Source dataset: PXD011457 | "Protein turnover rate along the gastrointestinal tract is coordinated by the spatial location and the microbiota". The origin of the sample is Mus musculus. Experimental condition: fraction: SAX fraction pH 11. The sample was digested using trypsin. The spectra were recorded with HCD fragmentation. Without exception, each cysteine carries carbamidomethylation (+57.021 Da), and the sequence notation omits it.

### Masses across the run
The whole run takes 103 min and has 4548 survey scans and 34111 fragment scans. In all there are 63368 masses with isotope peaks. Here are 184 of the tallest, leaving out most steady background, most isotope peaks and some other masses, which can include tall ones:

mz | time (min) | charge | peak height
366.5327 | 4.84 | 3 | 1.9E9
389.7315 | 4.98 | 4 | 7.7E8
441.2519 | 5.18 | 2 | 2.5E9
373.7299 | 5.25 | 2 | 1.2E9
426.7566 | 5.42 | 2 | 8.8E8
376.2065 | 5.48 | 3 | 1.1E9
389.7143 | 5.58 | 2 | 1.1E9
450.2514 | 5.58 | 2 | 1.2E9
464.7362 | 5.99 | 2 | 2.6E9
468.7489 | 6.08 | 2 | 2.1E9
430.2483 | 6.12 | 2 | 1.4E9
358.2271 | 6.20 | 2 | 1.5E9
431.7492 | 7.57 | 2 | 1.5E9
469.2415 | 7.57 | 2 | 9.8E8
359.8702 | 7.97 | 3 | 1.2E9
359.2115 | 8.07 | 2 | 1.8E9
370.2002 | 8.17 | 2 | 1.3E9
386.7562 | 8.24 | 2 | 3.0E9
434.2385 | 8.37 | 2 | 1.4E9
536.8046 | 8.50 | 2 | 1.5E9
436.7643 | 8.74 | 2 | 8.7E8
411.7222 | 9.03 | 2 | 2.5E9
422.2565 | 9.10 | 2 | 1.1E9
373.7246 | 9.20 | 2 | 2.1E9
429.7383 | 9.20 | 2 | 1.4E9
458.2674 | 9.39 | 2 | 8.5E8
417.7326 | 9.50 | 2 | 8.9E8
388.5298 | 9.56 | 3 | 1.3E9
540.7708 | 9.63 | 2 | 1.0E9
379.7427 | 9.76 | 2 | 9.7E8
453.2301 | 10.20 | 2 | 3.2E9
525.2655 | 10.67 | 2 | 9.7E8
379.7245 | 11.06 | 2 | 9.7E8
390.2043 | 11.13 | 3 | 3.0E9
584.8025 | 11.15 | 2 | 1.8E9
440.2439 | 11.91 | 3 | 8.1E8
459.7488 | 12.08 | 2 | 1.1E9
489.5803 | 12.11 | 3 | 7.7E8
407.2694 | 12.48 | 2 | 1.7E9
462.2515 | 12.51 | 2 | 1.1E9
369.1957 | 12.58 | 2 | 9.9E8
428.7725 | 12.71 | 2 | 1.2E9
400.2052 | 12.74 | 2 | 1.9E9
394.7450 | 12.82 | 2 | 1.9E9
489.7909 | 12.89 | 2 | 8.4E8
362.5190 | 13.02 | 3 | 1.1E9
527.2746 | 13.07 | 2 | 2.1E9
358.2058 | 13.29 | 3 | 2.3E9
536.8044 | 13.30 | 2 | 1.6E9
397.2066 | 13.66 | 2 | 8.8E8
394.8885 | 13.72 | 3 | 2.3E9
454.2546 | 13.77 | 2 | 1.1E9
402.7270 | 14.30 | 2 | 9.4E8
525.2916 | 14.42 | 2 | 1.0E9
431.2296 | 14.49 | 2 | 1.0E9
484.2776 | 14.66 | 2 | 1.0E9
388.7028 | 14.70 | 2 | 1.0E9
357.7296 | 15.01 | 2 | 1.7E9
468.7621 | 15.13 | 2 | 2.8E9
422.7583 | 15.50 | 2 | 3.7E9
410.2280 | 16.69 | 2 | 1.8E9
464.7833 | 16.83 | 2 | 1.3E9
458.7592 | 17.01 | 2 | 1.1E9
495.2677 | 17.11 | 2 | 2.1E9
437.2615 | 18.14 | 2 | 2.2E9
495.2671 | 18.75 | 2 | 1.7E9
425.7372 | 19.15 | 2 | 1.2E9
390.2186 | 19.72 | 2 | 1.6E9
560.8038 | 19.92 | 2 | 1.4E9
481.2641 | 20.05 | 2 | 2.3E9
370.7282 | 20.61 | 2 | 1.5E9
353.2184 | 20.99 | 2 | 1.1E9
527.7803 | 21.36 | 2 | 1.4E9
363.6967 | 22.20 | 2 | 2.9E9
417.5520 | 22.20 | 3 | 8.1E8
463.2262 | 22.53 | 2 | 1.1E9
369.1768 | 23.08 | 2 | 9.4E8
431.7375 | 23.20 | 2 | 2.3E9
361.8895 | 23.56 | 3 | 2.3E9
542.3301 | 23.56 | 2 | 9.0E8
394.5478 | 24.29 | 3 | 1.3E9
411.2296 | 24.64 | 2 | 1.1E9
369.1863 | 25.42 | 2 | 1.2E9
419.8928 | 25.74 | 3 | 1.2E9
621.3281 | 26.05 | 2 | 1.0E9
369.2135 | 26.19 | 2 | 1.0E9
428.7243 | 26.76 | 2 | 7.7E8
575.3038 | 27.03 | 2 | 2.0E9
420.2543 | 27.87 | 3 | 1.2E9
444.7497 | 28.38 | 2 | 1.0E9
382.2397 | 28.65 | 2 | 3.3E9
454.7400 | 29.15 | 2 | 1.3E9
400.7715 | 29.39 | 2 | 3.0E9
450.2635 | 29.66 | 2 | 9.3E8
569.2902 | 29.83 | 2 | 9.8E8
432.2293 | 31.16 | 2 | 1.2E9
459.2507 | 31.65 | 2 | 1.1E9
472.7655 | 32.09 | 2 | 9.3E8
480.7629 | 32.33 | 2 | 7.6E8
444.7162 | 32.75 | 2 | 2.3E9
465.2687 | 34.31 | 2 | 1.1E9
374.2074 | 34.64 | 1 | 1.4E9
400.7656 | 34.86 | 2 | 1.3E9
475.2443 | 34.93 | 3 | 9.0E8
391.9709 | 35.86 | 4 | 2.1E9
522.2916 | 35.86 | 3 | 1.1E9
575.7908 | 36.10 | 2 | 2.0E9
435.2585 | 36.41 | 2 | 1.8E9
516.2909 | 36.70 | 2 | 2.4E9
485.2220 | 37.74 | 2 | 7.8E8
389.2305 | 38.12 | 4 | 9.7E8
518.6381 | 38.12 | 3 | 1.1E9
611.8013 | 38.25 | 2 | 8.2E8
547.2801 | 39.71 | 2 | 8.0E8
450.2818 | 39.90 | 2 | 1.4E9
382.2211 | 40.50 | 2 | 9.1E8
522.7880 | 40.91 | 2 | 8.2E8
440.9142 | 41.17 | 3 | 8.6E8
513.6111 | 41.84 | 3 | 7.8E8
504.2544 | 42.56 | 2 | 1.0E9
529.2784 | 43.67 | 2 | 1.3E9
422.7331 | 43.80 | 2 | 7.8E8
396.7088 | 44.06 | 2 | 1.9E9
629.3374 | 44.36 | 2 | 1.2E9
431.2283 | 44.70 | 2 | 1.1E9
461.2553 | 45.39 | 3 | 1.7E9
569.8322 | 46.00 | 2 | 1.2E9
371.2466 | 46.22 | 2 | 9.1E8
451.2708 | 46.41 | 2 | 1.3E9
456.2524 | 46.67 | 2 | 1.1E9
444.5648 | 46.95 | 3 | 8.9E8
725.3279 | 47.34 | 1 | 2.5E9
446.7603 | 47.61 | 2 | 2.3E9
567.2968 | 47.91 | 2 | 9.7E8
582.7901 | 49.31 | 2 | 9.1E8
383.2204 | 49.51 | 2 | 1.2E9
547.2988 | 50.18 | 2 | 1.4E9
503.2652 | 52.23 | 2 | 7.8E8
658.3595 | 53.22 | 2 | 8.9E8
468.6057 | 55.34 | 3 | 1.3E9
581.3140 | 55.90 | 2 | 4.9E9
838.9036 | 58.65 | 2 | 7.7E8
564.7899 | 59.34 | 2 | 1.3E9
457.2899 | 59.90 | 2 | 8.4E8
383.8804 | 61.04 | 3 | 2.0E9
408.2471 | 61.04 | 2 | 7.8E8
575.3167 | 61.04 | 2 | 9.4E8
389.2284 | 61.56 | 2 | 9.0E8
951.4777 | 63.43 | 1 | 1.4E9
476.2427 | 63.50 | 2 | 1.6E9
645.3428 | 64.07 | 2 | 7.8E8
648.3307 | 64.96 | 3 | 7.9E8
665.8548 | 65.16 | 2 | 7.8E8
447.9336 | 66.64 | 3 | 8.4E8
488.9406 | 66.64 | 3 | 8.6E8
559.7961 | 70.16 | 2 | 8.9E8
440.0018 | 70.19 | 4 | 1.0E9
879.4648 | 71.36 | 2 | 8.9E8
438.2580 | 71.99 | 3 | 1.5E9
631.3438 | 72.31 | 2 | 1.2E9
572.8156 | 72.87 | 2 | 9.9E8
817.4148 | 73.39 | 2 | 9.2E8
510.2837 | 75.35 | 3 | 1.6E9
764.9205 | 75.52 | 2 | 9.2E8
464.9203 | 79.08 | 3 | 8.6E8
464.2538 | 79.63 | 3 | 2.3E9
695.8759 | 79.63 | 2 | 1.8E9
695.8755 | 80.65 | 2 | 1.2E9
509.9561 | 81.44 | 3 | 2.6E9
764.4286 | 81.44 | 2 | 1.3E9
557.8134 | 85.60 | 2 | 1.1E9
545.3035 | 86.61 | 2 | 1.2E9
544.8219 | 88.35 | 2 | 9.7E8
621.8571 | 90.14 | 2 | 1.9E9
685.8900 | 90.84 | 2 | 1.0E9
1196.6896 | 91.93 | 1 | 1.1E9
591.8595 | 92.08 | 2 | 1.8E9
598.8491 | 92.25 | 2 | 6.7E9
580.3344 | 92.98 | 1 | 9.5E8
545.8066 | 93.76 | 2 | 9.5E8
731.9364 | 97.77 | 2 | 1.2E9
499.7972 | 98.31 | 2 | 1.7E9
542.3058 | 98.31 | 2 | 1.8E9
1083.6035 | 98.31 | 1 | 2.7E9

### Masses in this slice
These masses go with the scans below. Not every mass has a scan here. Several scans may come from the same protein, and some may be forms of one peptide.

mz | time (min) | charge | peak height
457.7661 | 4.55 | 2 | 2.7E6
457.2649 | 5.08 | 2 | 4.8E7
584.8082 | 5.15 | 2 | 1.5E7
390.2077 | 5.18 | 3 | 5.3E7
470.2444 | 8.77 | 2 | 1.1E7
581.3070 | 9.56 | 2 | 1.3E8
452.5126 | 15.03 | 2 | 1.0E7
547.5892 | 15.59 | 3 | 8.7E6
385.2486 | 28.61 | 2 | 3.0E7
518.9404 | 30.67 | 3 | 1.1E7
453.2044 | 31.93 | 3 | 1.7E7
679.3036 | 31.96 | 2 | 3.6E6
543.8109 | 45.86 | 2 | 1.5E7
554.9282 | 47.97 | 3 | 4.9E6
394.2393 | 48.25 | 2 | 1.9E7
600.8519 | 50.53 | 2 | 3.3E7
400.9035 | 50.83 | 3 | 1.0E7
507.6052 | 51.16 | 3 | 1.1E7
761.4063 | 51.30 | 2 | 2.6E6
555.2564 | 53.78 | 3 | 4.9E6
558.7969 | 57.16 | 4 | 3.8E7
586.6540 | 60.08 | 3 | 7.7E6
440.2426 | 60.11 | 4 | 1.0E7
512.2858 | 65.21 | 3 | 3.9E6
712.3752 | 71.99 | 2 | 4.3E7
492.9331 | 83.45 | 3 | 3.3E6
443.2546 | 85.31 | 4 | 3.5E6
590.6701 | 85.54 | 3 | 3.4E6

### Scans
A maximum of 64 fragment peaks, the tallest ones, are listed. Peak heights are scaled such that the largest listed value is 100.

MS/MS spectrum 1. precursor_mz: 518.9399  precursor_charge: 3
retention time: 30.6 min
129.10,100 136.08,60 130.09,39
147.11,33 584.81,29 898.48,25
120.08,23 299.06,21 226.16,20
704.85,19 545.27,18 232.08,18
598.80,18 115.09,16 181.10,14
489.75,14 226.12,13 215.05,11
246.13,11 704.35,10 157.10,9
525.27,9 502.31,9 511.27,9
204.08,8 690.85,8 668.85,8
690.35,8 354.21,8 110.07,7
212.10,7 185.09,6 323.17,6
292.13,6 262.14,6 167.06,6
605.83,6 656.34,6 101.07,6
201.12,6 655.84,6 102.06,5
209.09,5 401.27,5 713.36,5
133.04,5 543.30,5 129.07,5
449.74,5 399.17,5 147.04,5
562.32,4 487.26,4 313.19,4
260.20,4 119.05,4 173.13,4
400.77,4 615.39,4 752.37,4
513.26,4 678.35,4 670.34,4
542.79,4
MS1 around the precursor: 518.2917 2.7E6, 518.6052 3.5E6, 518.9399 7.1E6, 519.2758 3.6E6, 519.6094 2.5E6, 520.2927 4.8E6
Best hit: ACISPKPQKPWDK, confident
Source protein: Tyrosine-protein kinase Lyn (Lyn, P25911)
Matched peaks: 101.07 [Imm-Q]; 129.10 [y1-18]; 130.09 [y1-17]; 133.04 [Imm-C(cam)]; 147.11 [y1]; 204.08 [a2]; 232.08 [b2]; 262.14 [y2]; 313.19 [internal-SPK]; 354.21 [internal-KPQ]; 399.17 [internal-PWD]; 449.74 [y7^2]; 513.26 [precursor-17^3]; 545.27 [y4]; 562.32 [y9^2]; 605.83 [y10^2]; 656.34 [y5-17]; 752.37 [internal-PQKPWD]; 898.48 [y7]

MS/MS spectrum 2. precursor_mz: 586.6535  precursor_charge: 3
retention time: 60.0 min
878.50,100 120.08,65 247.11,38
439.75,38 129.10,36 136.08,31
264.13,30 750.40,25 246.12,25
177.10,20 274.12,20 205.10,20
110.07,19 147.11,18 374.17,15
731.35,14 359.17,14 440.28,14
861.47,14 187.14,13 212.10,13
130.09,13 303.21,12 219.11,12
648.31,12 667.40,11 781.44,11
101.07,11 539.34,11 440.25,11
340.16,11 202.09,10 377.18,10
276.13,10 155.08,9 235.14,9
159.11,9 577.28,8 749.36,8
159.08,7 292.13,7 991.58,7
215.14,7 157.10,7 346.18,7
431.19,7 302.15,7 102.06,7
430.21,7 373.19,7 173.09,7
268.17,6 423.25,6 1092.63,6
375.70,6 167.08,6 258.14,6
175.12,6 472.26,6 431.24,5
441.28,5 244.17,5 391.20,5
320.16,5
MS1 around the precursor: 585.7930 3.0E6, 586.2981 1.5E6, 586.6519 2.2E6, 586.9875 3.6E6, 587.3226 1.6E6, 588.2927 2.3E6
Best hit: QYVGFATLPNQVHRK, confident
Source protein: Septin-5 (Septin5, Q9Z2Q6)
Matched peaks: 101.07 [a1]; 110.07 [Imm-H]; 120.08 [Imm-F]; 129.10 [y1-18]; 130.09 [y1-17]; 136.08 [Imm-Y]; 147.11 [y1]; 155.08 [internal-AT-18]; 157.10 [internal-VG]; 173.09 [internal-AT]; 177.10 [internal-GF-28]; 187.14 [internal-TL-28]; 205.10 [internal-GF]; 212.10 [internal-PN]; 215.14 [internal-TL]; 219.11 [internal-FA]; 264.13 [a2]; 274.12 [b2-18]; 276.13 [internal-GFA]; 292.13 [b2]; 303.21 [y2]; 320.16 [internal-YVG]; 340.16 [internal-PNQ]; 373.19 [b3-18]; 374.17 [b3-17]; 377.18 [internal-GFAT]; 391.20 [b3]; 423.25 [y3-17]; 430.21 [b4-18]; 431.19 [b4-17]; 431.24 [y7-17^2]; 439.75 [y7^2]; 539.34 [y4]; 577.28 [b5-18]; 648.31 [b6-18]; 667.40 [y5]; 749.36 [b7-18]; 781.44 [y6]; 861.47 [y7-17]; 878.50 [y7]; 991.58 [y8]; 1092.63 [y9]

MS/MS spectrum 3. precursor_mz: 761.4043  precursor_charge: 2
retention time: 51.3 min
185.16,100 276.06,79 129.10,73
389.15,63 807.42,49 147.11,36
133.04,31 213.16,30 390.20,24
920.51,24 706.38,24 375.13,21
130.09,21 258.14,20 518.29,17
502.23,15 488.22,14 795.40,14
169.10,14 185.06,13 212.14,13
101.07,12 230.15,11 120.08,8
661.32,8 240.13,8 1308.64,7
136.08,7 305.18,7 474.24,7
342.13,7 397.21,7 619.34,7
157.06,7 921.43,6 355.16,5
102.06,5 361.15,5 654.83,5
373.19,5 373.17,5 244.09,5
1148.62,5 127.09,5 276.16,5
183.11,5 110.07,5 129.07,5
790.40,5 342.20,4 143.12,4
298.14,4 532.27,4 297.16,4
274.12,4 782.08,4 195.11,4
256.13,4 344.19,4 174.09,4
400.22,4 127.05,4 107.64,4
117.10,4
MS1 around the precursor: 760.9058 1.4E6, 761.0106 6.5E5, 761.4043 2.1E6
Best hit: LVCDLITSTKNEK selected as M+1, confident
Source protein: Inositol 1,4,5-trisphosphate-gated calcium channel ITPR3 (Itpr3, P70227)
Matched peaks: 102.06 [Imm-E]; 129.10 [y1-18]; 130.09 [y1-17]; 133.04 [Imm-C(cam)]; 147.11 [y1]; 185.16 [a2]; 212.14 [internal-TK-18]; 213.16 [b2]; 230.15 [internal-TK]; 244.09 [internal-NE]; 258.14 [y2-18]; 276.06 [internal-CD]; 276.16 [y2]; 342.20 [internal-DLI]; 344.19 [internal-TKN]; 373.17 [y3-17]; 373.19 [b3]; 375.13 [internal-VCD]; 389.15 [internal-CDL]; 390.20 [y3]; 488.22 [b4]; 502.23 [internal-CDLI]; 518.29 [y4]; 619.34 [y5]; 654.83 [y11^2]; 706.38 [y6]; 790.40 [y7-17]; 807.42 [y7]; 920.51 [y8]; 1148.62 [y10]; 1308.64 [y11]

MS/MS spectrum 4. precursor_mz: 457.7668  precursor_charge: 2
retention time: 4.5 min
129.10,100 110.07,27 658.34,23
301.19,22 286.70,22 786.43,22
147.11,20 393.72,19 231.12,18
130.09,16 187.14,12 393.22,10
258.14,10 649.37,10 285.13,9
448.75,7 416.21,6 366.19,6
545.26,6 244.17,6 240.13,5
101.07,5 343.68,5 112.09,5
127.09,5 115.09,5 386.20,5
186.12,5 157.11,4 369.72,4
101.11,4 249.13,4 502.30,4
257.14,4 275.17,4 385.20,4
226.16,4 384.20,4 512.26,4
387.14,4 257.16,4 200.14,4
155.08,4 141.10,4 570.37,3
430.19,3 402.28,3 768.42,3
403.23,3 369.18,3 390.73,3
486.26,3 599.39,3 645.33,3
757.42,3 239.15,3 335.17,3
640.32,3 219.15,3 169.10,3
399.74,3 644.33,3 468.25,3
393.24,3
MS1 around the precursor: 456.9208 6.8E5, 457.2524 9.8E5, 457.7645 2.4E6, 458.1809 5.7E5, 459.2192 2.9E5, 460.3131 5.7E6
Best hit: KHFVQQK, fairly confident
Source protein: Phosphatidylinositol 5-phosphate 4-kinase type-2 gamma (Pip4k2c, Q91XU3)
Matched peaks: 101.07 [Imm-Q]; 101.11 [a1]; 110.07 [Imm-H]; 129.10 [y1-18]; 130.09 [y1-17]; 147.11 [y1]; 249.13 [b2-17]; 257.16 [y2-18]; 258.14 [y2-17]; 275.17 [y2]; 384.20 [internal-HFV]; 385.20 [y6-17^2]; 386.20 [y3-17]; 393.72 [y6^2]; 403.23 [y3]; 502.30 [y4]; 512.26 [internal-HFVQ]; 649.37 [y5]; 768.42 [b6]; 786.43 [y6]

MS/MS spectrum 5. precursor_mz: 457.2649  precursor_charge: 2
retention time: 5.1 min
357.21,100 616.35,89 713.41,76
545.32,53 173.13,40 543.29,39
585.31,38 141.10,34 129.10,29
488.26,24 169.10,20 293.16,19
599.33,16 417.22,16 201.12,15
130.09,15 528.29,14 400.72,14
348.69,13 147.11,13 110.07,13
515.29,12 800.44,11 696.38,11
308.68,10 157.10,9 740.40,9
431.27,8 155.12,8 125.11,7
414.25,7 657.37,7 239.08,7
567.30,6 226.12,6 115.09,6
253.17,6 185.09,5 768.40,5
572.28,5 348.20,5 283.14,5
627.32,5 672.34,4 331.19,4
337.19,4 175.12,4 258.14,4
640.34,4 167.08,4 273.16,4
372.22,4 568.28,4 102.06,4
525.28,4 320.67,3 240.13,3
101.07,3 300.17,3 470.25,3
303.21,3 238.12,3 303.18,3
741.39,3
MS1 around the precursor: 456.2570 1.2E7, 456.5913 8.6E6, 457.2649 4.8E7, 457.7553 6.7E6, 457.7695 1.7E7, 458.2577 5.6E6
Best hit: LSPANQRK, confident
Source protein: Transcription intermediary factor 1-beta (Trim28, Q62318)
Matched peaks: 101.07 [Imm-Q]; 129.10 [y1-18]; 130.09 [y1-17]; 141.10 [internal-PA-28]; 147.11 [y1]; 157.10 [internal-SP-28]; 167.08 [internal-SP-18]; 169.10 [internal-PA]; 173.13 [a2]; 185.09 [internal-SP]; 201.12 [b2]; 273.16 [y4^2]; 283.14 [internal-PAN]; 300.17 [y5-17^2]; 303.21 [y2]; 308.68 [y5^2]; 348.69 [y6-17^2]; 357.21 [y6^2]; 400.72 [y7^2]; 414.25 [y3-17]; 431.27 [y3]; 470.25 [internal-ANQR]; 528.29 [y4-17]; 545.32 [y4]; 567.30 [internal-PANQR]; 599.33 [y5-17]; 616.35 [y5]; 696.38 [y6-17]; 713.41 [y6]; 800.44 [y7]

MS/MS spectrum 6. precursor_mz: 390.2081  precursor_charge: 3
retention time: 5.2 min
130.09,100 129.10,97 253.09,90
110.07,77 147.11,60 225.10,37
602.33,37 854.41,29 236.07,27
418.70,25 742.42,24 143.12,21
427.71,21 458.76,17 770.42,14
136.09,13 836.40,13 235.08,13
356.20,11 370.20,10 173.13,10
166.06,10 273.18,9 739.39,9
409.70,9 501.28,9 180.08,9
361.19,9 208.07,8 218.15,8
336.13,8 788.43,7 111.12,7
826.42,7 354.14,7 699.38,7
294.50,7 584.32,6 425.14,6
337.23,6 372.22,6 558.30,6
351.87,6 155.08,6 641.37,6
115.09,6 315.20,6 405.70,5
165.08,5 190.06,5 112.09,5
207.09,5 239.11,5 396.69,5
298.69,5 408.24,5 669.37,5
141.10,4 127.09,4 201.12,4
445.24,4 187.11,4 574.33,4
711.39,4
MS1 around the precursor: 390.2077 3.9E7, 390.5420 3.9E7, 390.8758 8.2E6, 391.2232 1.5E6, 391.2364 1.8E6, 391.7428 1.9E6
Best hit: DHTVRSTGPAK, confident
Source protein: Transcription intermediary factor 1-beta (Trim28, Q62318)
Matched peaks: 110.07 [Imm-H]; 112.09 [Imm-R-17]; 127.09 [internal-GP-28]; 129.10 [y1-18]; 130.09 [y1-17]; 147.11 [y1]; 155.08 [internal-GP]; 201.12 [y2-17]; 218.15 [y2]; 225.10 [a2]; 235.08 [b2-18]; 239.11 [internal-HT]; 253.09 [b2]; 315.20 [y3]; 336.13 [b3-18]; 351.87 [y10^3]; 354.14 [b3]; 372.22 [y4]; 408.24 [y8^2]; 418.70 [b8-18^2]; 427.71 [b8^2]; 458.76 [y9^2]; 699.38 [y7-17]; 826.42 [a8]; 836.40 [b8-18]; 854.41 [b8]

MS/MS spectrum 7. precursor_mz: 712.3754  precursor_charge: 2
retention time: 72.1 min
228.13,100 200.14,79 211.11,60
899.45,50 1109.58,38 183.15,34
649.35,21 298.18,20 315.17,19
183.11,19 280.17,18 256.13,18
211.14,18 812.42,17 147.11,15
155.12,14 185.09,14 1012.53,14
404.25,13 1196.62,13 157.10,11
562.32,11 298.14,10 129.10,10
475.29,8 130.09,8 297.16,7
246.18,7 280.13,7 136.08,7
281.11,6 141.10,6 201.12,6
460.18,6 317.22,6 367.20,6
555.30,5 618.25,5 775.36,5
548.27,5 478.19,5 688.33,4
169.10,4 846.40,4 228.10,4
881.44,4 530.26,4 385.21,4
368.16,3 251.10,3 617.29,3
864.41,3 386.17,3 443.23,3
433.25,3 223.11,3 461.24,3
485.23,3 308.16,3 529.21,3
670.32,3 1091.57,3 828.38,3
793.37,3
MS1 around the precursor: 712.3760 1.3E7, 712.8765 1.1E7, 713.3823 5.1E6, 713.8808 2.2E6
Best hit: NLSPLSYSSASAVK, confident
Source protein: Carotenoid-cleaving dioxygenase, mitochondrial (Bco2, Q99NF1)
Matched peaks: 129.10 [y1-18]; 130.09 [y1-17]; 136.08 [Imm-Y]; 147.11 [y1]; 157.10 [internal-SP-28]; 183.11 [internal-LS-18]; 183.15 [internal-PL-28]; 185.09 [internal-SP]; 200.14 [a2]; 201.12 [internal-LS]; 211.11 [b2-17]; 211.14 [internal-PL]; 223.11 [internal-SY-28]; 228.13 [b2]; 246.18 [y2]; 251.10 [internal-SY]; 280.17 [internal-LSP-18]; 297.16 [b3-18]; 298.14 [b3-17]; 298.18 [internal-LSP]; 315.17 [b3]; 317.22 [y3]; 385.21 [internal-SPLS]; 404.25 [y4]; 461.24 [internal-PLSY]; 475.29 [y5]; 548.27 [internal-PLSYS]; 555.30 [y11^2]; 562.32 [y6]; 649.35 [y7]; 812.42 [y8]; 881.44 [y9-18]; 899.45 [y9]; 1012.53 [y10]; 1091.57 [y11-18]; 1109.58 [y11]; 1196.62 [y12]

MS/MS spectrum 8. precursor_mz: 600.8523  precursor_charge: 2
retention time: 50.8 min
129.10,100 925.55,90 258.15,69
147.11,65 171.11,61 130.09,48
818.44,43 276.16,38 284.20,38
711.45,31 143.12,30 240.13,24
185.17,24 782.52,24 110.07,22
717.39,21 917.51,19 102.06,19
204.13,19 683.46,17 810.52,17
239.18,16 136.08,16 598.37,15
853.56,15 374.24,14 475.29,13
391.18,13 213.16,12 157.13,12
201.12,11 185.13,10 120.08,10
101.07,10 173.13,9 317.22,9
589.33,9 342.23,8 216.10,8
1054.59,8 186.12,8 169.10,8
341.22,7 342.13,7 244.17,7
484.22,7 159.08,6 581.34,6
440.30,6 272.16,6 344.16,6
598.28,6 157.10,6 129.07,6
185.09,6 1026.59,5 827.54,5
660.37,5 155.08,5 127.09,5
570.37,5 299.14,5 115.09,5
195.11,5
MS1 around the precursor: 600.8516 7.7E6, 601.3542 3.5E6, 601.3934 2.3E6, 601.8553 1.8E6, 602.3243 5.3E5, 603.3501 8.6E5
Best hit: LGIRSALVDEK, confident
Source protein: Glutaredoxin-related protein 5, mitochondrial (Glrx5, Q80Y14)
Matched peaks: 102.06 [Imm-E]; 129.10 [y1-18]; 130.09 [y1-17]; 143.12 [a2]; 147.11 [y1]; 157.13 [internal-AL-28]; 159.08 [internal-SA]; 171.11 [b2]; 185.13 [internal-AL]; 185.17 [internal-LV-28]; 213.16 [internal-LV]; 258.15 [y2-18]; 272.16 [internal-SAL]; 276.16 [y2]; 284.20 [b3]; 391.18 [y3]; 440.30 [b4]; 570.37 [a6]; 581.34 [b6-17]; 598.37 [b6]; 683.46 [a7]; 711.45 [b7]; 782.52 [a8]; 810.52 [b8]; 917.51 [y8]; 925.55 [b9]; 1054.59 [b10]
Apparently also in the isolation window: VAIVTGANTGIGK (2+, m/z 600.85): 204.13 [y2]; 317.22 [y3]; 374.24 [y4]; 475.29 [y5]; 589.33 [y6]; 660.37 [y7]; 717.39 [y8]; 818.44 [y9]

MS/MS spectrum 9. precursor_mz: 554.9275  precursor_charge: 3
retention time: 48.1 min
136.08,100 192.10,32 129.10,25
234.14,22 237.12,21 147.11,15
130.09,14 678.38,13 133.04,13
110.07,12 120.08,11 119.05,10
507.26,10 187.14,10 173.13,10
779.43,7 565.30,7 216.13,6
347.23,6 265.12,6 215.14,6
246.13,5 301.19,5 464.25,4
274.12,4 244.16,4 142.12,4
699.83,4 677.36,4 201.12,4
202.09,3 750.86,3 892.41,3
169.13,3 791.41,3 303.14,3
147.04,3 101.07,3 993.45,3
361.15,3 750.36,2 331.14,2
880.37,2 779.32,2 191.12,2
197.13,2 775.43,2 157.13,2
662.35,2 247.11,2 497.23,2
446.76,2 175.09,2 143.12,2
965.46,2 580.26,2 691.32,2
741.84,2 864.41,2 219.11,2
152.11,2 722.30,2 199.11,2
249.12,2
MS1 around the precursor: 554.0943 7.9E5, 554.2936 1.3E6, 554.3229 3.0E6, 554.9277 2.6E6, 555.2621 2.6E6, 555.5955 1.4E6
Best hit: YTYRCQNGLCLSK, confident
Source protein: Suppressor of tumorigenicity 14 protein homolog (St14, P56677)
Matched peaks: 101.07 [Imm-Q]; 129.10 [y1-18]; 130.09 [y1-17]; 133.04 [Imm-C(cam)]; 136.08 [Imm-Y]; 147.11 [y1]; 173.13 [internal-LS-28]; 201.12 [internal-LS]; 216.13 [y2-18]; 234.14 [y2]; 237.12 [a2]; 246.13 [internal-LC-28]; 247.11 [b2-18]; 265.12 [b2]; 274.12 [internal-LC]; 331.14 [internal-GLC]; 347.23 [y3]; 361.15 [internal-CLS]; 507.26 [y4]; 677.36 [y6]; 691.32 [y11-17^2]; 699.83 [y11^2]; 741.84 [y12-17^2]; 750.36 [y12^2]; 750.86 [y12^2 M+1]; 791.41 [y7]

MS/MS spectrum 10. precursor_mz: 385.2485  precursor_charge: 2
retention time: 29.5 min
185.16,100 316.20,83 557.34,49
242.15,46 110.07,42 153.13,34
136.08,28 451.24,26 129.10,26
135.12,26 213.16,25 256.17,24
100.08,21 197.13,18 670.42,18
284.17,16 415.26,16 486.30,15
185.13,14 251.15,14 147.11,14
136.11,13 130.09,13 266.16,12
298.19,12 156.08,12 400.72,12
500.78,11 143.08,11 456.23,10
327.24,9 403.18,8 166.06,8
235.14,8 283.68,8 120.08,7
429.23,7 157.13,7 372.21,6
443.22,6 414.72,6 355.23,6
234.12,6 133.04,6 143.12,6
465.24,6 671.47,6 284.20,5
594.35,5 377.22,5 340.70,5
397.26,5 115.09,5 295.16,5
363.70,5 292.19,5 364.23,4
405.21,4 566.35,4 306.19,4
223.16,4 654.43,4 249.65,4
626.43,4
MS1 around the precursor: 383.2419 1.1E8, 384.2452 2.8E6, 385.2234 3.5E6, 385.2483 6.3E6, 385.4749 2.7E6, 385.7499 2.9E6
Best hit: VLAKNPK, fairly confident
Source protein: Cullin-4B (Cul4b, A2A432)
Matched peaks: 129.10 [y1-18]; 130.09 [y1-17]; 147.11 [y1]; 185.16 [a2]; 213.16 [b2]; 235.14 [y4-17^2]; 284.20 [b3]; 486.30 [y4]; 557.34 [y5]; 670.42 [y6]

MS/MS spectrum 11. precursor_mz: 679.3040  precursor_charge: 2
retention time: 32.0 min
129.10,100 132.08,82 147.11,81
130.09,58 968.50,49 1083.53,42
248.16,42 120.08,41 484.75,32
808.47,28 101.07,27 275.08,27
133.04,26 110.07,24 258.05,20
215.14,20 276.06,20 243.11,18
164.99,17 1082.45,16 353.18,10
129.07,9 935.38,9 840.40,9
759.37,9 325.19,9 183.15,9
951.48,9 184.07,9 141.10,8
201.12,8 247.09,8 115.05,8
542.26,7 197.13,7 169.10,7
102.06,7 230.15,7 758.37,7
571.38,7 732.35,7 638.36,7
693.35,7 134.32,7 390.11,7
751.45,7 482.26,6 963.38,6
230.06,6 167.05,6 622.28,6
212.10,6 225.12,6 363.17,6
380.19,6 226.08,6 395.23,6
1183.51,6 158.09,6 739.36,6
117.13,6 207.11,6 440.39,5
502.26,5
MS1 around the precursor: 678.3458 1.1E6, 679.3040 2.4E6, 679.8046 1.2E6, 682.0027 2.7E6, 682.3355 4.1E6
Best hit: NCDCGLRSFTK, confident
Source protein: Suppressor of tumorigenicity 14 protein homolog (St14, P56677)
Matched peaks: 120.08 [Imm-F]; 129.10 [y1-18]; 130.09 [y1-17]; 133.04 [Imm-C(cam)]; 147.11 [y1]; 230.15 [y2-18]; 247.09 [a2]; 248.16 [y2]; 258.05 [b2-17]; 275.08 [b2]; 276.06 [internal-CD]; 390.11 [b3]; 395.23 [y3]; 482.26 [y4]; 484.75 [y8^2]; 542.26 [y9^2]; 622.28 [y10^2]; 638.36 [y5]; 751.45 [y6]; 808.47 [y7]; 935.38 [a8]; 951.48 [y8-17]; 963.38 [b8]; 968.50 [y8]; 1083.53 [y9]

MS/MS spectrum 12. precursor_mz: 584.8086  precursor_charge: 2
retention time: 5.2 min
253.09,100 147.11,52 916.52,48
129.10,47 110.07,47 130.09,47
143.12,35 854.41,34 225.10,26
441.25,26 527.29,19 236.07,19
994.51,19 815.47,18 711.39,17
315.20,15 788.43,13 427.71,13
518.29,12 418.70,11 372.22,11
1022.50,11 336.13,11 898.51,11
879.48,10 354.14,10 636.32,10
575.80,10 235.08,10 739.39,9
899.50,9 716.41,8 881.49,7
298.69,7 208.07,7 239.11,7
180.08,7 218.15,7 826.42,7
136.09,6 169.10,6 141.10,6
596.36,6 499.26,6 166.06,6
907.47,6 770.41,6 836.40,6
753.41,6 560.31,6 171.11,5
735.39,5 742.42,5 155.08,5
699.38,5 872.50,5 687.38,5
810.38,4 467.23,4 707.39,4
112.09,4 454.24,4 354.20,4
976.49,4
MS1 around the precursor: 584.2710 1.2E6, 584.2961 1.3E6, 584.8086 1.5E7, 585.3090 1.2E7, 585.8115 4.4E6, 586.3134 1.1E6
Same neutral mass as scan 6, at another charge and at about the same time. Shared peaks include that scan's b2, b3, b8, b8^2, y1, y2, y3 and y4.
Best hit: DHTVRSTGPAK, confident
Source protein: Transcription intermediary factor 1-beta (Trim28, Q62318)
Matched peaks: 110.07 [Imm-H]; 112.09 [Imm-R-17]; 129.10 [y1-18]; 130.09 [y1-17]; 141.10 [internal-PA-28]; 147.11 [y1]; 155.08 [internal-GP]; 169.10 [internal-PA]; 218.15 [y2]; 225.10 [a2]; 235.08 [b2-18]; 239.11 [internal-HT]; 253.09 [b2]; 315.20 [y3]; 336.13 [b3-18]; 354.14 [b3]; 372.22 [y4]; 418.70 [b8-18^2]; 427.71 [b8^2]; 467.23 [b9-18^2]; 518.29 [y10-18^2]; 527.29 [y10^2]; 560.31 [y6]; 575.80 [precursor-18^2]; 699.38 [y7-17]; 716.41 [y7]; 815.47 [y8]; 826.42 [a8]; 836.40 [b8-18]; 854.41 [b8]; 898.51 [y9-18]; 899.50 [y9-17]; 916.52 [y9]; 994.51 [a10]; 1022.50 [b10]

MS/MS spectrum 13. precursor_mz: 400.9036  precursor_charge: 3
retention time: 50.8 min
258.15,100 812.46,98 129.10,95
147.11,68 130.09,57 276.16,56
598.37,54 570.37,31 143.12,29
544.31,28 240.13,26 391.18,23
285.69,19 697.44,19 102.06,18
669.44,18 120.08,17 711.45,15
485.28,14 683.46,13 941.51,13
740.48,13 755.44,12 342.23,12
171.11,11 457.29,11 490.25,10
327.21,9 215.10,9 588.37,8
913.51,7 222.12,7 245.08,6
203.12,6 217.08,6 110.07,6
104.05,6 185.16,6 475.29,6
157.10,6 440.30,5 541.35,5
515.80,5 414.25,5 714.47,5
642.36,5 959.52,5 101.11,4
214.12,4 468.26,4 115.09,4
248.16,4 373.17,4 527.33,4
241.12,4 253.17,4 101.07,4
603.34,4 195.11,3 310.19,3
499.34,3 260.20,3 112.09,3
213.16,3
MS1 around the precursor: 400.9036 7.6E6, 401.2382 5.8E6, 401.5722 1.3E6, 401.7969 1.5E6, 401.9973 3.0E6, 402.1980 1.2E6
Same neutral mass as scan 8, at another charge and at about the same time. The peaks in common include scan 8's b2, b4, b6, b7, y1, y2 and y3.
Best hit: LGIRSALVDEK, confident
Source protein: Glutaredoxin-related protein 5, mitochondrial (Glrx5, Q80Y14)
Matched peaks: 101.11 [Imm-K]; 102.06 [Imm-E]; 112.09 [Imm-R-17]; 129.10 [y1-18]; 130.09 [y1-17]; 143.12 [a2]; 147.11 [y1]; 171.11 [b2]; 185.16 [internal-LV-28]; 213.16 [internal-LV]; 215.10 [internal-VD]; 217.08 [internal-DE-28]; 245.08 [internal-DE]; 258.15 [y2-18]; 276.16 [y2]; 327.21 [internal-GIR]; 373.17 [y3-18]; 391.18 [y3]; 414.25 [internal-GIRS]; 440.30 [b4]; 490.25 [y4]; 499.34 [a5]; 515.80 [y9^2]; 527.33 [b5]; 544.31 [y10^2]; 570.37 [a6]; 598.37 [b6]; 603.34 [y5]; 683.46 [a7]; 711.45 [b7]

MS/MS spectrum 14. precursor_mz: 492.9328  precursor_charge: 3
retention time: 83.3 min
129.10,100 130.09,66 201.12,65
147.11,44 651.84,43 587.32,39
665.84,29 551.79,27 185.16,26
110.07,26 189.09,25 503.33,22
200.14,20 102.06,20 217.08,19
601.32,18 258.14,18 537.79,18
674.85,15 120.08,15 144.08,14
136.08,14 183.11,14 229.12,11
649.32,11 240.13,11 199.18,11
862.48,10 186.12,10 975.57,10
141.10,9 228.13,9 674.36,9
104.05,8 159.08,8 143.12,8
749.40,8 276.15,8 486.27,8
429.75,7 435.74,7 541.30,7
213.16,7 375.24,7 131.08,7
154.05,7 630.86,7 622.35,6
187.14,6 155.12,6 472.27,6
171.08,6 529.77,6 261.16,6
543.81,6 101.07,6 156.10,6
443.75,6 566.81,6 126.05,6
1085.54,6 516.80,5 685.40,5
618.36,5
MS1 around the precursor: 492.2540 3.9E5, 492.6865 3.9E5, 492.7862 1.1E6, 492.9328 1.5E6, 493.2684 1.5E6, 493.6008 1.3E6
Best hit: SELDRLRTMVEK, confident
Source protein: Inositol 1,4,5-trisphosphate-gated calcium channel ITPR3 (Itpr3, P70227)
Matched peaks: 102.06 [Imm-E]; 104.05 [Imm-M]; 129.10 [y1-18]; 130.09 [y1-17]; 147.11 [y1]; 189.09 [a2]; 217.08 [b2]; 258.14 [y2-18]; 276.15 [y2]; 435.74 [b7^2]; 486.27 [b8^2]; 516.80 [y8^2]; 551.79 [b9^2]; 601.32 [b10^2]; 622.35 [y10-17^2]; 630.86 [y10^2]; 665.84 [b11^2]; 1085.54 [b9-17]

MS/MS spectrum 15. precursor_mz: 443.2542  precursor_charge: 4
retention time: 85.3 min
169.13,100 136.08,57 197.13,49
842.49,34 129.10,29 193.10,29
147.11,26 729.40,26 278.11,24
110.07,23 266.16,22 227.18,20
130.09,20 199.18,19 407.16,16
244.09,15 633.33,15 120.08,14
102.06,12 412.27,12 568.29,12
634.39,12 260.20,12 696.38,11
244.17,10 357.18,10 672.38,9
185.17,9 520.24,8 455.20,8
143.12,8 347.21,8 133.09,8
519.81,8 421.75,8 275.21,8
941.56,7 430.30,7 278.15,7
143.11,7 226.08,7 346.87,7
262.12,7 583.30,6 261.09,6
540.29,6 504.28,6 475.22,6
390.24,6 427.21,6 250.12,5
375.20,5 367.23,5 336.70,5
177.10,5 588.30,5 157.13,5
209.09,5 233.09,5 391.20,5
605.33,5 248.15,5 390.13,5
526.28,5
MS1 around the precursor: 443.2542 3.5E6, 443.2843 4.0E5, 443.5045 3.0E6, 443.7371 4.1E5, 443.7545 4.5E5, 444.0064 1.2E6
Best hit: LLYNEVPVLGPYHKK, confident
Source protein: Suppressor of tumorigenicity 14 protein homolog (St14, P56677)
Matched peaks: 102.06 [Imm-E]; 110.07 [Imm-H]; 129.10 [y1-18]; 130.09 [y1-17]; 136.08 [Imm-Y]; 147.11 [y1]; 199.18 [a2]; 227.18 [b2]; 275.21 [y2]; 336.70 [y5^2]; 346.87 [y9^3]; 347.21 [y9^3 M+1]; 367.23 [internal-PVLG]; 390.24 [b3]; 391.20 [internal-LYN]; 407.16 [internal-YNE]; 412.27 [y3]; 421.75 [y7^2]; 455.20 [internal-GPYH]; 504.28 [b4]; 519.81 [y9^2]; 520.24 [internal-LYNE]; 526.28 [internal-PYHK]; 605.33 [a5]; 633.33 [b5]; 672.38 [y5]; 729.40 [y6]; 842.49 [y7]; 941.56 [y8]

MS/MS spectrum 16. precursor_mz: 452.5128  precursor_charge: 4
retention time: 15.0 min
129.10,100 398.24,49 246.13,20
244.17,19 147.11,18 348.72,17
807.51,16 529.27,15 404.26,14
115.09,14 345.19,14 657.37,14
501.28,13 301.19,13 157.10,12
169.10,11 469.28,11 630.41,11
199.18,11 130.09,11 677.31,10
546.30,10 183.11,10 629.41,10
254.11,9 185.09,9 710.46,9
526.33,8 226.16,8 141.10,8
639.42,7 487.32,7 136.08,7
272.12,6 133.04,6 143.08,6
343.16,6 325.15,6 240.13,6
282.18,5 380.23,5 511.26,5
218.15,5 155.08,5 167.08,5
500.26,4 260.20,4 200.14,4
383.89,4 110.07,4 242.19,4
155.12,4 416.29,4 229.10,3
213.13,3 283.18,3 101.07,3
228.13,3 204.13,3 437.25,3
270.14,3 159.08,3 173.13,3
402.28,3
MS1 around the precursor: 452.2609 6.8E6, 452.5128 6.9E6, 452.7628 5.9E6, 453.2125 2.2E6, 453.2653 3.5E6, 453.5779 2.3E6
Best hit: none found

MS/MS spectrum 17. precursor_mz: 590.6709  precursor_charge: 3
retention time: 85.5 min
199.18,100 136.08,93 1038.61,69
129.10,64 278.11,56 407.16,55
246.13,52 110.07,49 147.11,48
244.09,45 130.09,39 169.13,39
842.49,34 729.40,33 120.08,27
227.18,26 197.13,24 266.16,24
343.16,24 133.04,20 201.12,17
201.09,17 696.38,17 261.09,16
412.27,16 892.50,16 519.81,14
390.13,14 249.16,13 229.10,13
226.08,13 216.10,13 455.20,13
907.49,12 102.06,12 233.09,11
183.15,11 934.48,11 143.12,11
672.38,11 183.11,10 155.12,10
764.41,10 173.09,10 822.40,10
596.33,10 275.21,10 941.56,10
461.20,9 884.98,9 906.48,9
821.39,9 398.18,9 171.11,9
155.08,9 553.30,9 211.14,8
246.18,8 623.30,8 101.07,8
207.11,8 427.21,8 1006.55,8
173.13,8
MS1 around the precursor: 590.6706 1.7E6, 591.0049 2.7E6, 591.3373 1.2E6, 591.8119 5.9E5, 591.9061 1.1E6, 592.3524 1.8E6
The same neutral mass as scan 15, at another charge and at about the same time. Shared peaks include that scan's y1, y2, y3, y5, y6, y7, y8 and y9^2.
Best hit: LLYNEVPVLGPYHKK, confident
Source protein: Suppressor of tumorigenicity 14 protein homolog (St14, P56677)
Matched peaks: 102.06 [Imm-E]; 110.07 [Imm-H]; 129.10 [y1-18]; 130.09 [y1-17]; 136.08 [Imm-Y]; 147.11 [y1]; 199.18 [a2]; 227.18 [b2]; 275.21 [y2]; 343.16 [internal-NEV]; 398.18 [internal-PYH]; 407.16 [internal-YNE]; 412.27 [y3]; 455.20 [internal-GPYH]; 519.81 [y9^2]; 672.38 [y5]; 729.40 [y6]; 842.49 [y7]; 941.56 [y8]; 1038.61 [y9]

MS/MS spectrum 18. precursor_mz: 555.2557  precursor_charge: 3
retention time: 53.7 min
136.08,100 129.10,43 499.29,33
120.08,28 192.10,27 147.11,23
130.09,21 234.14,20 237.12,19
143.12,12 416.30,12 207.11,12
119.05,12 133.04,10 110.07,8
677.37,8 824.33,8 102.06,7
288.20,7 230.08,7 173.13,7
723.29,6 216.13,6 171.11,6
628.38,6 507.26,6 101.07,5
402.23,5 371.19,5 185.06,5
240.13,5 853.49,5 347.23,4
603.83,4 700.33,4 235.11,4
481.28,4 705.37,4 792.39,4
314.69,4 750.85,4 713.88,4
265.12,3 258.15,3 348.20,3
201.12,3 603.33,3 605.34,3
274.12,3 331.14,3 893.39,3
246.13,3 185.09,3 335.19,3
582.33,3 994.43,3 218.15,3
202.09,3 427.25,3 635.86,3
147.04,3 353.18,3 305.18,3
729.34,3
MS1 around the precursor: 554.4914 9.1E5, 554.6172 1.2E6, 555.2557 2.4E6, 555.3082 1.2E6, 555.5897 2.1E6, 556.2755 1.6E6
Relative to scan 9, this peptide measures about 0.98 Da heavier. Recurring here: that scan's b2, y1, y2, y3, y4 and y6. Shifted by that mass, divided by the ion's charge: that scan's y7 to 792.39, y11^2 to 700.33, y12^2 to 750.85.
Best hit: YTYRCQN[Deamidated]GLCLSK, confident
Source protein: Suppressor of tumorigenicity 14 protein homolog (St14, P56677)
Matched peaks: 101.07 [Imm-Q]; 129.10 [y1-18]; 130.09 [y1-17]; 133.04 [Imm-C(cam)]; 136.08 [Imm-Y]; 147.11 [y1]; 216.13 [y2-18]; 234.14 [y2]; 237.12 [a2]; 265.12 [b2]; 331.14 [internal-GLC]; 347.23 [y3]; 507.26 [y4]; 677.37 [y6]; 700.33 [y11^2]; 750.85 [y12^2]; 792.39 [y7]

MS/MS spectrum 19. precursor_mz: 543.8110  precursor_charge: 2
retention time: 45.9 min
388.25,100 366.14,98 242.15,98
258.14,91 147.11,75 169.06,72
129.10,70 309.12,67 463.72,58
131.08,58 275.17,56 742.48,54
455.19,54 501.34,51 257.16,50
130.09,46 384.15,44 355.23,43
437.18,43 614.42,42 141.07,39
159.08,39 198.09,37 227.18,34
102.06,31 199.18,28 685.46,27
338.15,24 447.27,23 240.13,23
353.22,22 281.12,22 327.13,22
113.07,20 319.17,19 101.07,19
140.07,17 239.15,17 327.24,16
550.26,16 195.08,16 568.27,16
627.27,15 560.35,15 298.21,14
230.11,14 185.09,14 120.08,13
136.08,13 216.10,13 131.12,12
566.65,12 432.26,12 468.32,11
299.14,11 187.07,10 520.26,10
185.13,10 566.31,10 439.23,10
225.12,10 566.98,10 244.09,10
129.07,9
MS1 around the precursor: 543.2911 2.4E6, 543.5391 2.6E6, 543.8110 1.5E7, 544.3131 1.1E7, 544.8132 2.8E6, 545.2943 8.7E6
Best hit: EGGTGALILQK, confident
Source protein: Suppressor of tumorigenicity 14 protein homolog (St14, P56677)
Matched peaks: 101.07 [Imm-Q]; 102.06 [a1]; 129.07 [internal-GA]; 129.10 [y1-18]; 130.09 [y1-17]; 147.11 [y1]; 159.08 [a2]; 169.06 [b2-18]; 185.13 [internal-AL]; 187.07 [b2]; 199.18 [internal-LI-28]; 216.10 [a3]; 227.18 [internal-LI]; 230.11 [internal-TGA]; 242.15 [internal-LQ]; 244.09 [b3]; 257.16 [y2-18]; 258.14 [y2-17]; 275.17 [y2]; 298.21 [internal-ALI]; 327.13 [b4-18]; 355.23 [internal-ILQ]; 384.15 [b5-18]; 388.25 [y3]; 455.19 [b6-18]; 468.32 [internal-LILQ]; 501.34 [y4]; 568.27 [b7-18]; 614.42 [y5]; 685.46 [y6]; 742.48 [y7]

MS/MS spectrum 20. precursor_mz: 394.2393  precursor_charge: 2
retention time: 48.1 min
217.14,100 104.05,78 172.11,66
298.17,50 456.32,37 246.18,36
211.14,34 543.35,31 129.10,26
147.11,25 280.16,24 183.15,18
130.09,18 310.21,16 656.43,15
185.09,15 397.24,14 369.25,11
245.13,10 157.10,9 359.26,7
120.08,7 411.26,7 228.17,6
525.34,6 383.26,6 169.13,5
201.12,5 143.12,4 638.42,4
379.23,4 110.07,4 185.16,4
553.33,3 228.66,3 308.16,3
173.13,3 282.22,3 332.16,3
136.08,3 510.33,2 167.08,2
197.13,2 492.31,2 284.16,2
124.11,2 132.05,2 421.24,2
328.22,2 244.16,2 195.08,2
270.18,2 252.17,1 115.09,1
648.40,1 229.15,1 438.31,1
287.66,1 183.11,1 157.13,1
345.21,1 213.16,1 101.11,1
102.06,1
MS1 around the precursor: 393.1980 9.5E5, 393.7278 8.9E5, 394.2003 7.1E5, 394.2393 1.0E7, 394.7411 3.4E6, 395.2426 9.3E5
Best hit: MLSPLVK, confident
Source protein: Phosphopantothenate--cysteine ligase (Ppcs, Q8VDG5)
Matched peaks: 101.11 [Imm-K]; 104.05 [Imm-M]; 129.10 [y1-18]; 130.09 [y1-17]; 147.11 [y1]; 157.10 [internal-SP-28]; 167.08 [internal-SP-18]; 173.13 [internal-LS-28]; 183.11 [internal-LS-18]; 183.15 [internal-PL-28]; 185.09 [internal-SP]; 185.16 [internal-LV-28]; 201.12 [internal-LS]; 211.14 [internal-PL]; 213.16 [internal-LV]; 217.14 [a2]; 228.17 [y2-18]; 228.66 [y4^2]; 229.15 [y2-17]; 245.13 [b2]; 246.18 [y2]; 280.16 [internal-LSP-18]; 298.17 [internal-LSP]; 310.21 [internal-PLV]; 332.16 [b3]; 359.26 [y3]; 397.24 [internal-SPLV]; 411.26 [internal-LSPL]; 438.31 [y4-18]; 456.32 [y4]; 525.34 [y5-18]; 543.35 [y5]; 638.42 [y6-18]; 656.43 [y6]

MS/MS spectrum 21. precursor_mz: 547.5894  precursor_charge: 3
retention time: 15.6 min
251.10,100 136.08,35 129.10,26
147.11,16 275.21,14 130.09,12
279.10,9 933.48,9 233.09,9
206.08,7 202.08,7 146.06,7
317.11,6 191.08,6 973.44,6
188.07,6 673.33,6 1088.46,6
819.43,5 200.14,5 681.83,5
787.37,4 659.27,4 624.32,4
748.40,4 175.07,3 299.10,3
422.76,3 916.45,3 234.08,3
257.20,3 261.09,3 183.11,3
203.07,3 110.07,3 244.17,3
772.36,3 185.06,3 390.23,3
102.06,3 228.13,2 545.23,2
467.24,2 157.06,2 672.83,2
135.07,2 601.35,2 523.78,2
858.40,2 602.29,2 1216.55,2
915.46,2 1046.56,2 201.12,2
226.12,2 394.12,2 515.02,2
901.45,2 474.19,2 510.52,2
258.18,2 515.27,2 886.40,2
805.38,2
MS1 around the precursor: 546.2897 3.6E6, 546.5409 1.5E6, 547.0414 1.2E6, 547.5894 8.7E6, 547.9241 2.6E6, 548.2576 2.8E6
Best hit: DYDSNLNASRDDKK, confident
Source protein: Inositol 1,4,5-trisphosphate-gated calcium channel ITPR3 (Itpr3, P70227)
Matched peaks: 129.10 [y1-18]; 130.09 [y1-17]; 136.08 [Imm-Y]; 147.11 [y1]; 175.07 [internal-DS-28]; 185.06 [internal-DS-18]; 200.14 [internal-NL-28]; 202.08 [internal-SN]; 203.07 [internal-DS]; 228.13 [internal-NL]; 251.10 [a2]; 257.20 [y2-18]; 258.18 [y2-17]; 261.09 [b2-18]; 275.21 [y2]; 279.10 [b2]; 299.10 [internal-DSN-18]; 317.11 [internal-DSN]; 390.23 [y3]; 394.12 [b3]; 467.24 [y8^2]; 474.19 [internal-SRDD]; 515.27 [y9-17^2]; 523.78 [y9^2]; 624.32 [y11^2]; 672.83 [y12-18^2]; 673.33 [y12-17^2]; 681.83 [y12^2]; 748.40 [y6]; 819.43 [y7]; 915.46 [y8-18]; 916.45 [y8-17]; 933.48 [y8]; 1046.56 [y9]

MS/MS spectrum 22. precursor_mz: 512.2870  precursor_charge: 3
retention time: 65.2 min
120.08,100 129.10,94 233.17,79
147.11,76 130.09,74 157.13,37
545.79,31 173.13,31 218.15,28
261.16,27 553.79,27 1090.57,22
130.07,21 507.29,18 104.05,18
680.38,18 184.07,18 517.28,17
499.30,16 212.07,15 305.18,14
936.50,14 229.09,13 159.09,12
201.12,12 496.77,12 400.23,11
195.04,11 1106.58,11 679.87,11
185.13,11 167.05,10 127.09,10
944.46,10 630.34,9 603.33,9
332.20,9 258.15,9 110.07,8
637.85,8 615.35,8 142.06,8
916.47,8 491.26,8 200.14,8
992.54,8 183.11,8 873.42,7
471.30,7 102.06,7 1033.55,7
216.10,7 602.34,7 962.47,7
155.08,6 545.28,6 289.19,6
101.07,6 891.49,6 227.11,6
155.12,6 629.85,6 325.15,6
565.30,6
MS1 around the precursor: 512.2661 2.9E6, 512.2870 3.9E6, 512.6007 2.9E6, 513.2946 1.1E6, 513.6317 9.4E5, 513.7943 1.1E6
Best hit: FIAIGPSTTRAMAAK, confident
Source protein: Uroporphyrinogen-III synthase (Uros, P51163)
Matched peaks: 104.05 [Imm-M]; 120.08 [Imm-F]; 127.09 [internal-GP-28]; 129.10 [y1-18]; 130.09 [y1-17]; 147.11 [y1]; 155.08 [internal-GP]; 157.13 [internal-IA-28]; 185.13 [internal-IA]; 200.14 [y2-18]; 201.12 [y2-17]; 218.15 [y2]; 233.17 [a2]; 261.16 [b2]; 289.19 [y3]; 332.20 [b3]; 491.26 [y5]; 517.28 [y10^2]; 545.79 [y11^2]; 630.34 [y6-17]; 637.85 [y13^2]; 936.50 [y9]; 1033.55 [y10]; 1090.57 [y11]
Apparently also in the isolation window: NNTVNTMRLWSAK (3+, m/z 512.27): 229.09 [b2]; 305.18 [y3]; 891.49 [y7]; 992.54 [y8]; 1106.58 [y9]

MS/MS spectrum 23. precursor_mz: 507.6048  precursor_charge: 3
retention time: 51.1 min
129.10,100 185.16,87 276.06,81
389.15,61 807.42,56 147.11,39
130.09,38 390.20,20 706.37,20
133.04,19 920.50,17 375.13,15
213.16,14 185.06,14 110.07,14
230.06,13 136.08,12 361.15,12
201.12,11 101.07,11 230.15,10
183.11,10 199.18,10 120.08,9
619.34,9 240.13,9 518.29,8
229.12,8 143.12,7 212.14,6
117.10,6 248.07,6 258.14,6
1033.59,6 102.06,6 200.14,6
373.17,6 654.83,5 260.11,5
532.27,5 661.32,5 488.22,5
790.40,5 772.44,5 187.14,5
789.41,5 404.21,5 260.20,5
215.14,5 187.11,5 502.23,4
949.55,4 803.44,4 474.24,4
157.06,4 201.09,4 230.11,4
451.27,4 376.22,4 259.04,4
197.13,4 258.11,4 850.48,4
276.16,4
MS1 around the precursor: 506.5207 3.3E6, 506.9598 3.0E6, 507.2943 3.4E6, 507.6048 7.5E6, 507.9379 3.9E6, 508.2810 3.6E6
Best hit: LVCDLITSTKNEK, confident
Source protein: Inositol 1,4,5-trisphosphate-gated calcium channel ITPR3 (Itpr3, P70227)
Matched peaks: 102.06 [Imm-E]; 129.10 [y1-18]; 130.09 [y1-17]; 133.04 [Imm-C(cam)]; 147.11 [y1]; 185.16 [a2]; 213.16 [b2]; 258.14 [y2-18]; 276.16 [y2]; 373.17 [y3-17]; 375.13 [internal-VCD]; 389.15 [internal-CDL]; 390.20 [y3]; 404.21 [y7^2]; 488.22 [b4]; 502.23 [internal-CDLI]; 518.29 [y4]; 619.34 [y5]; 654.83 [y11^2]; 706.37 [y6]; 789.41 [y7-18]; 790.40 [y7-17]; 807.42 [y7]; 920.50 [y8]; 1033.59 [y9]

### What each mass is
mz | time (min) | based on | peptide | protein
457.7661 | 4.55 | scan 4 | KHFVQQK | Pip4k2c
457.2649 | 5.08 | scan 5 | LSPANQRK | Trim28
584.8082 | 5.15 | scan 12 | DHTVRSTGPAK | Trim28
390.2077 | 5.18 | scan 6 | DHTVRSTGPAK | Trim28
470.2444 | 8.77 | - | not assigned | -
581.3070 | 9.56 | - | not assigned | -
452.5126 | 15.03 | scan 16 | not assigned | -
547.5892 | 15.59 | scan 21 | DYDSNLNASRDDKK | Itpr3
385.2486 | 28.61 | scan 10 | VLAKNPK | Cul4b
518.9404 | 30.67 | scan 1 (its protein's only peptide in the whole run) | ACISPKPQKPWDK | Lyn (rests on one peptide)
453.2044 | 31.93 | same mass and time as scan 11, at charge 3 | NCDCGLRSFTK | St14
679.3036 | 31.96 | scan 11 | NCDCGLRSFTK | St14
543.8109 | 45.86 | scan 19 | EGGTGALILQK | St14
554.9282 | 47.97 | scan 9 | YTYRCQNGLCLSK | St14
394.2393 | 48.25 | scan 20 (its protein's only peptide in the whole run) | MLSPLVK | Ppcs (rests on one peptide)
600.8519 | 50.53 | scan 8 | LGIRSALVDEK | Glrx5
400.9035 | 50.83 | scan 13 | LGIRSALVDEK | Glrx5
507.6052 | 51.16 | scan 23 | LVCDLITSTKNEK | Itpr3
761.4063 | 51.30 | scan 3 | LVCDLITSTKNEK selected as M+1 | Itpr3
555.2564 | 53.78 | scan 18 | YTYRCQN[Deamidated]GLCLSK | St14
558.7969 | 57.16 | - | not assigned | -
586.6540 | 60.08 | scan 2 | QYVGFATLPNQVHRK | Septin5
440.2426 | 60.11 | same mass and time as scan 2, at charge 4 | QYVGFATLPNQVHRK | Septin5
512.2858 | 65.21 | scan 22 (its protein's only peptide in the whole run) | FIAIGPSTTRAMAAK | Uros (rests on one peptide)
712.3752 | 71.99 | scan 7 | NLSPLSYSSASAVK | Bco2
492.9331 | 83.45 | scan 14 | SELDRLRTMVEK | Itpr3
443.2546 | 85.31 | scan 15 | LLYNEVPVLGPYHKK | St14
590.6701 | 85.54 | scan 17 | LLYNEVPVLGPYHKK | St14

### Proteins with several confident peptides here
- Scans 3, 14, 21 and 23: 3 peptides of Inositol 1,4,5-trisphosphate-gated calcium channel ITPR3 (Itpr3, P70227). These scans cover residues 814-827, 1112-1123 and 1736-1748 of its 2670 residues.
- Scans 5, 6 and 12: 2 peptides of Transcription intermediary factor 1-beta (Trim28, Q62318). These scans cover residues 190-200 and 696-703 of its 834 residues.
- Scans 9, 11, 15, 17, 18 and 19: 4 peptides of Suppressor of tumorigenicity 14 protein homolog (St14, P56677). These scans cover residues 126-140, 570-582, 601-611 and 755-765 of its 855 residues.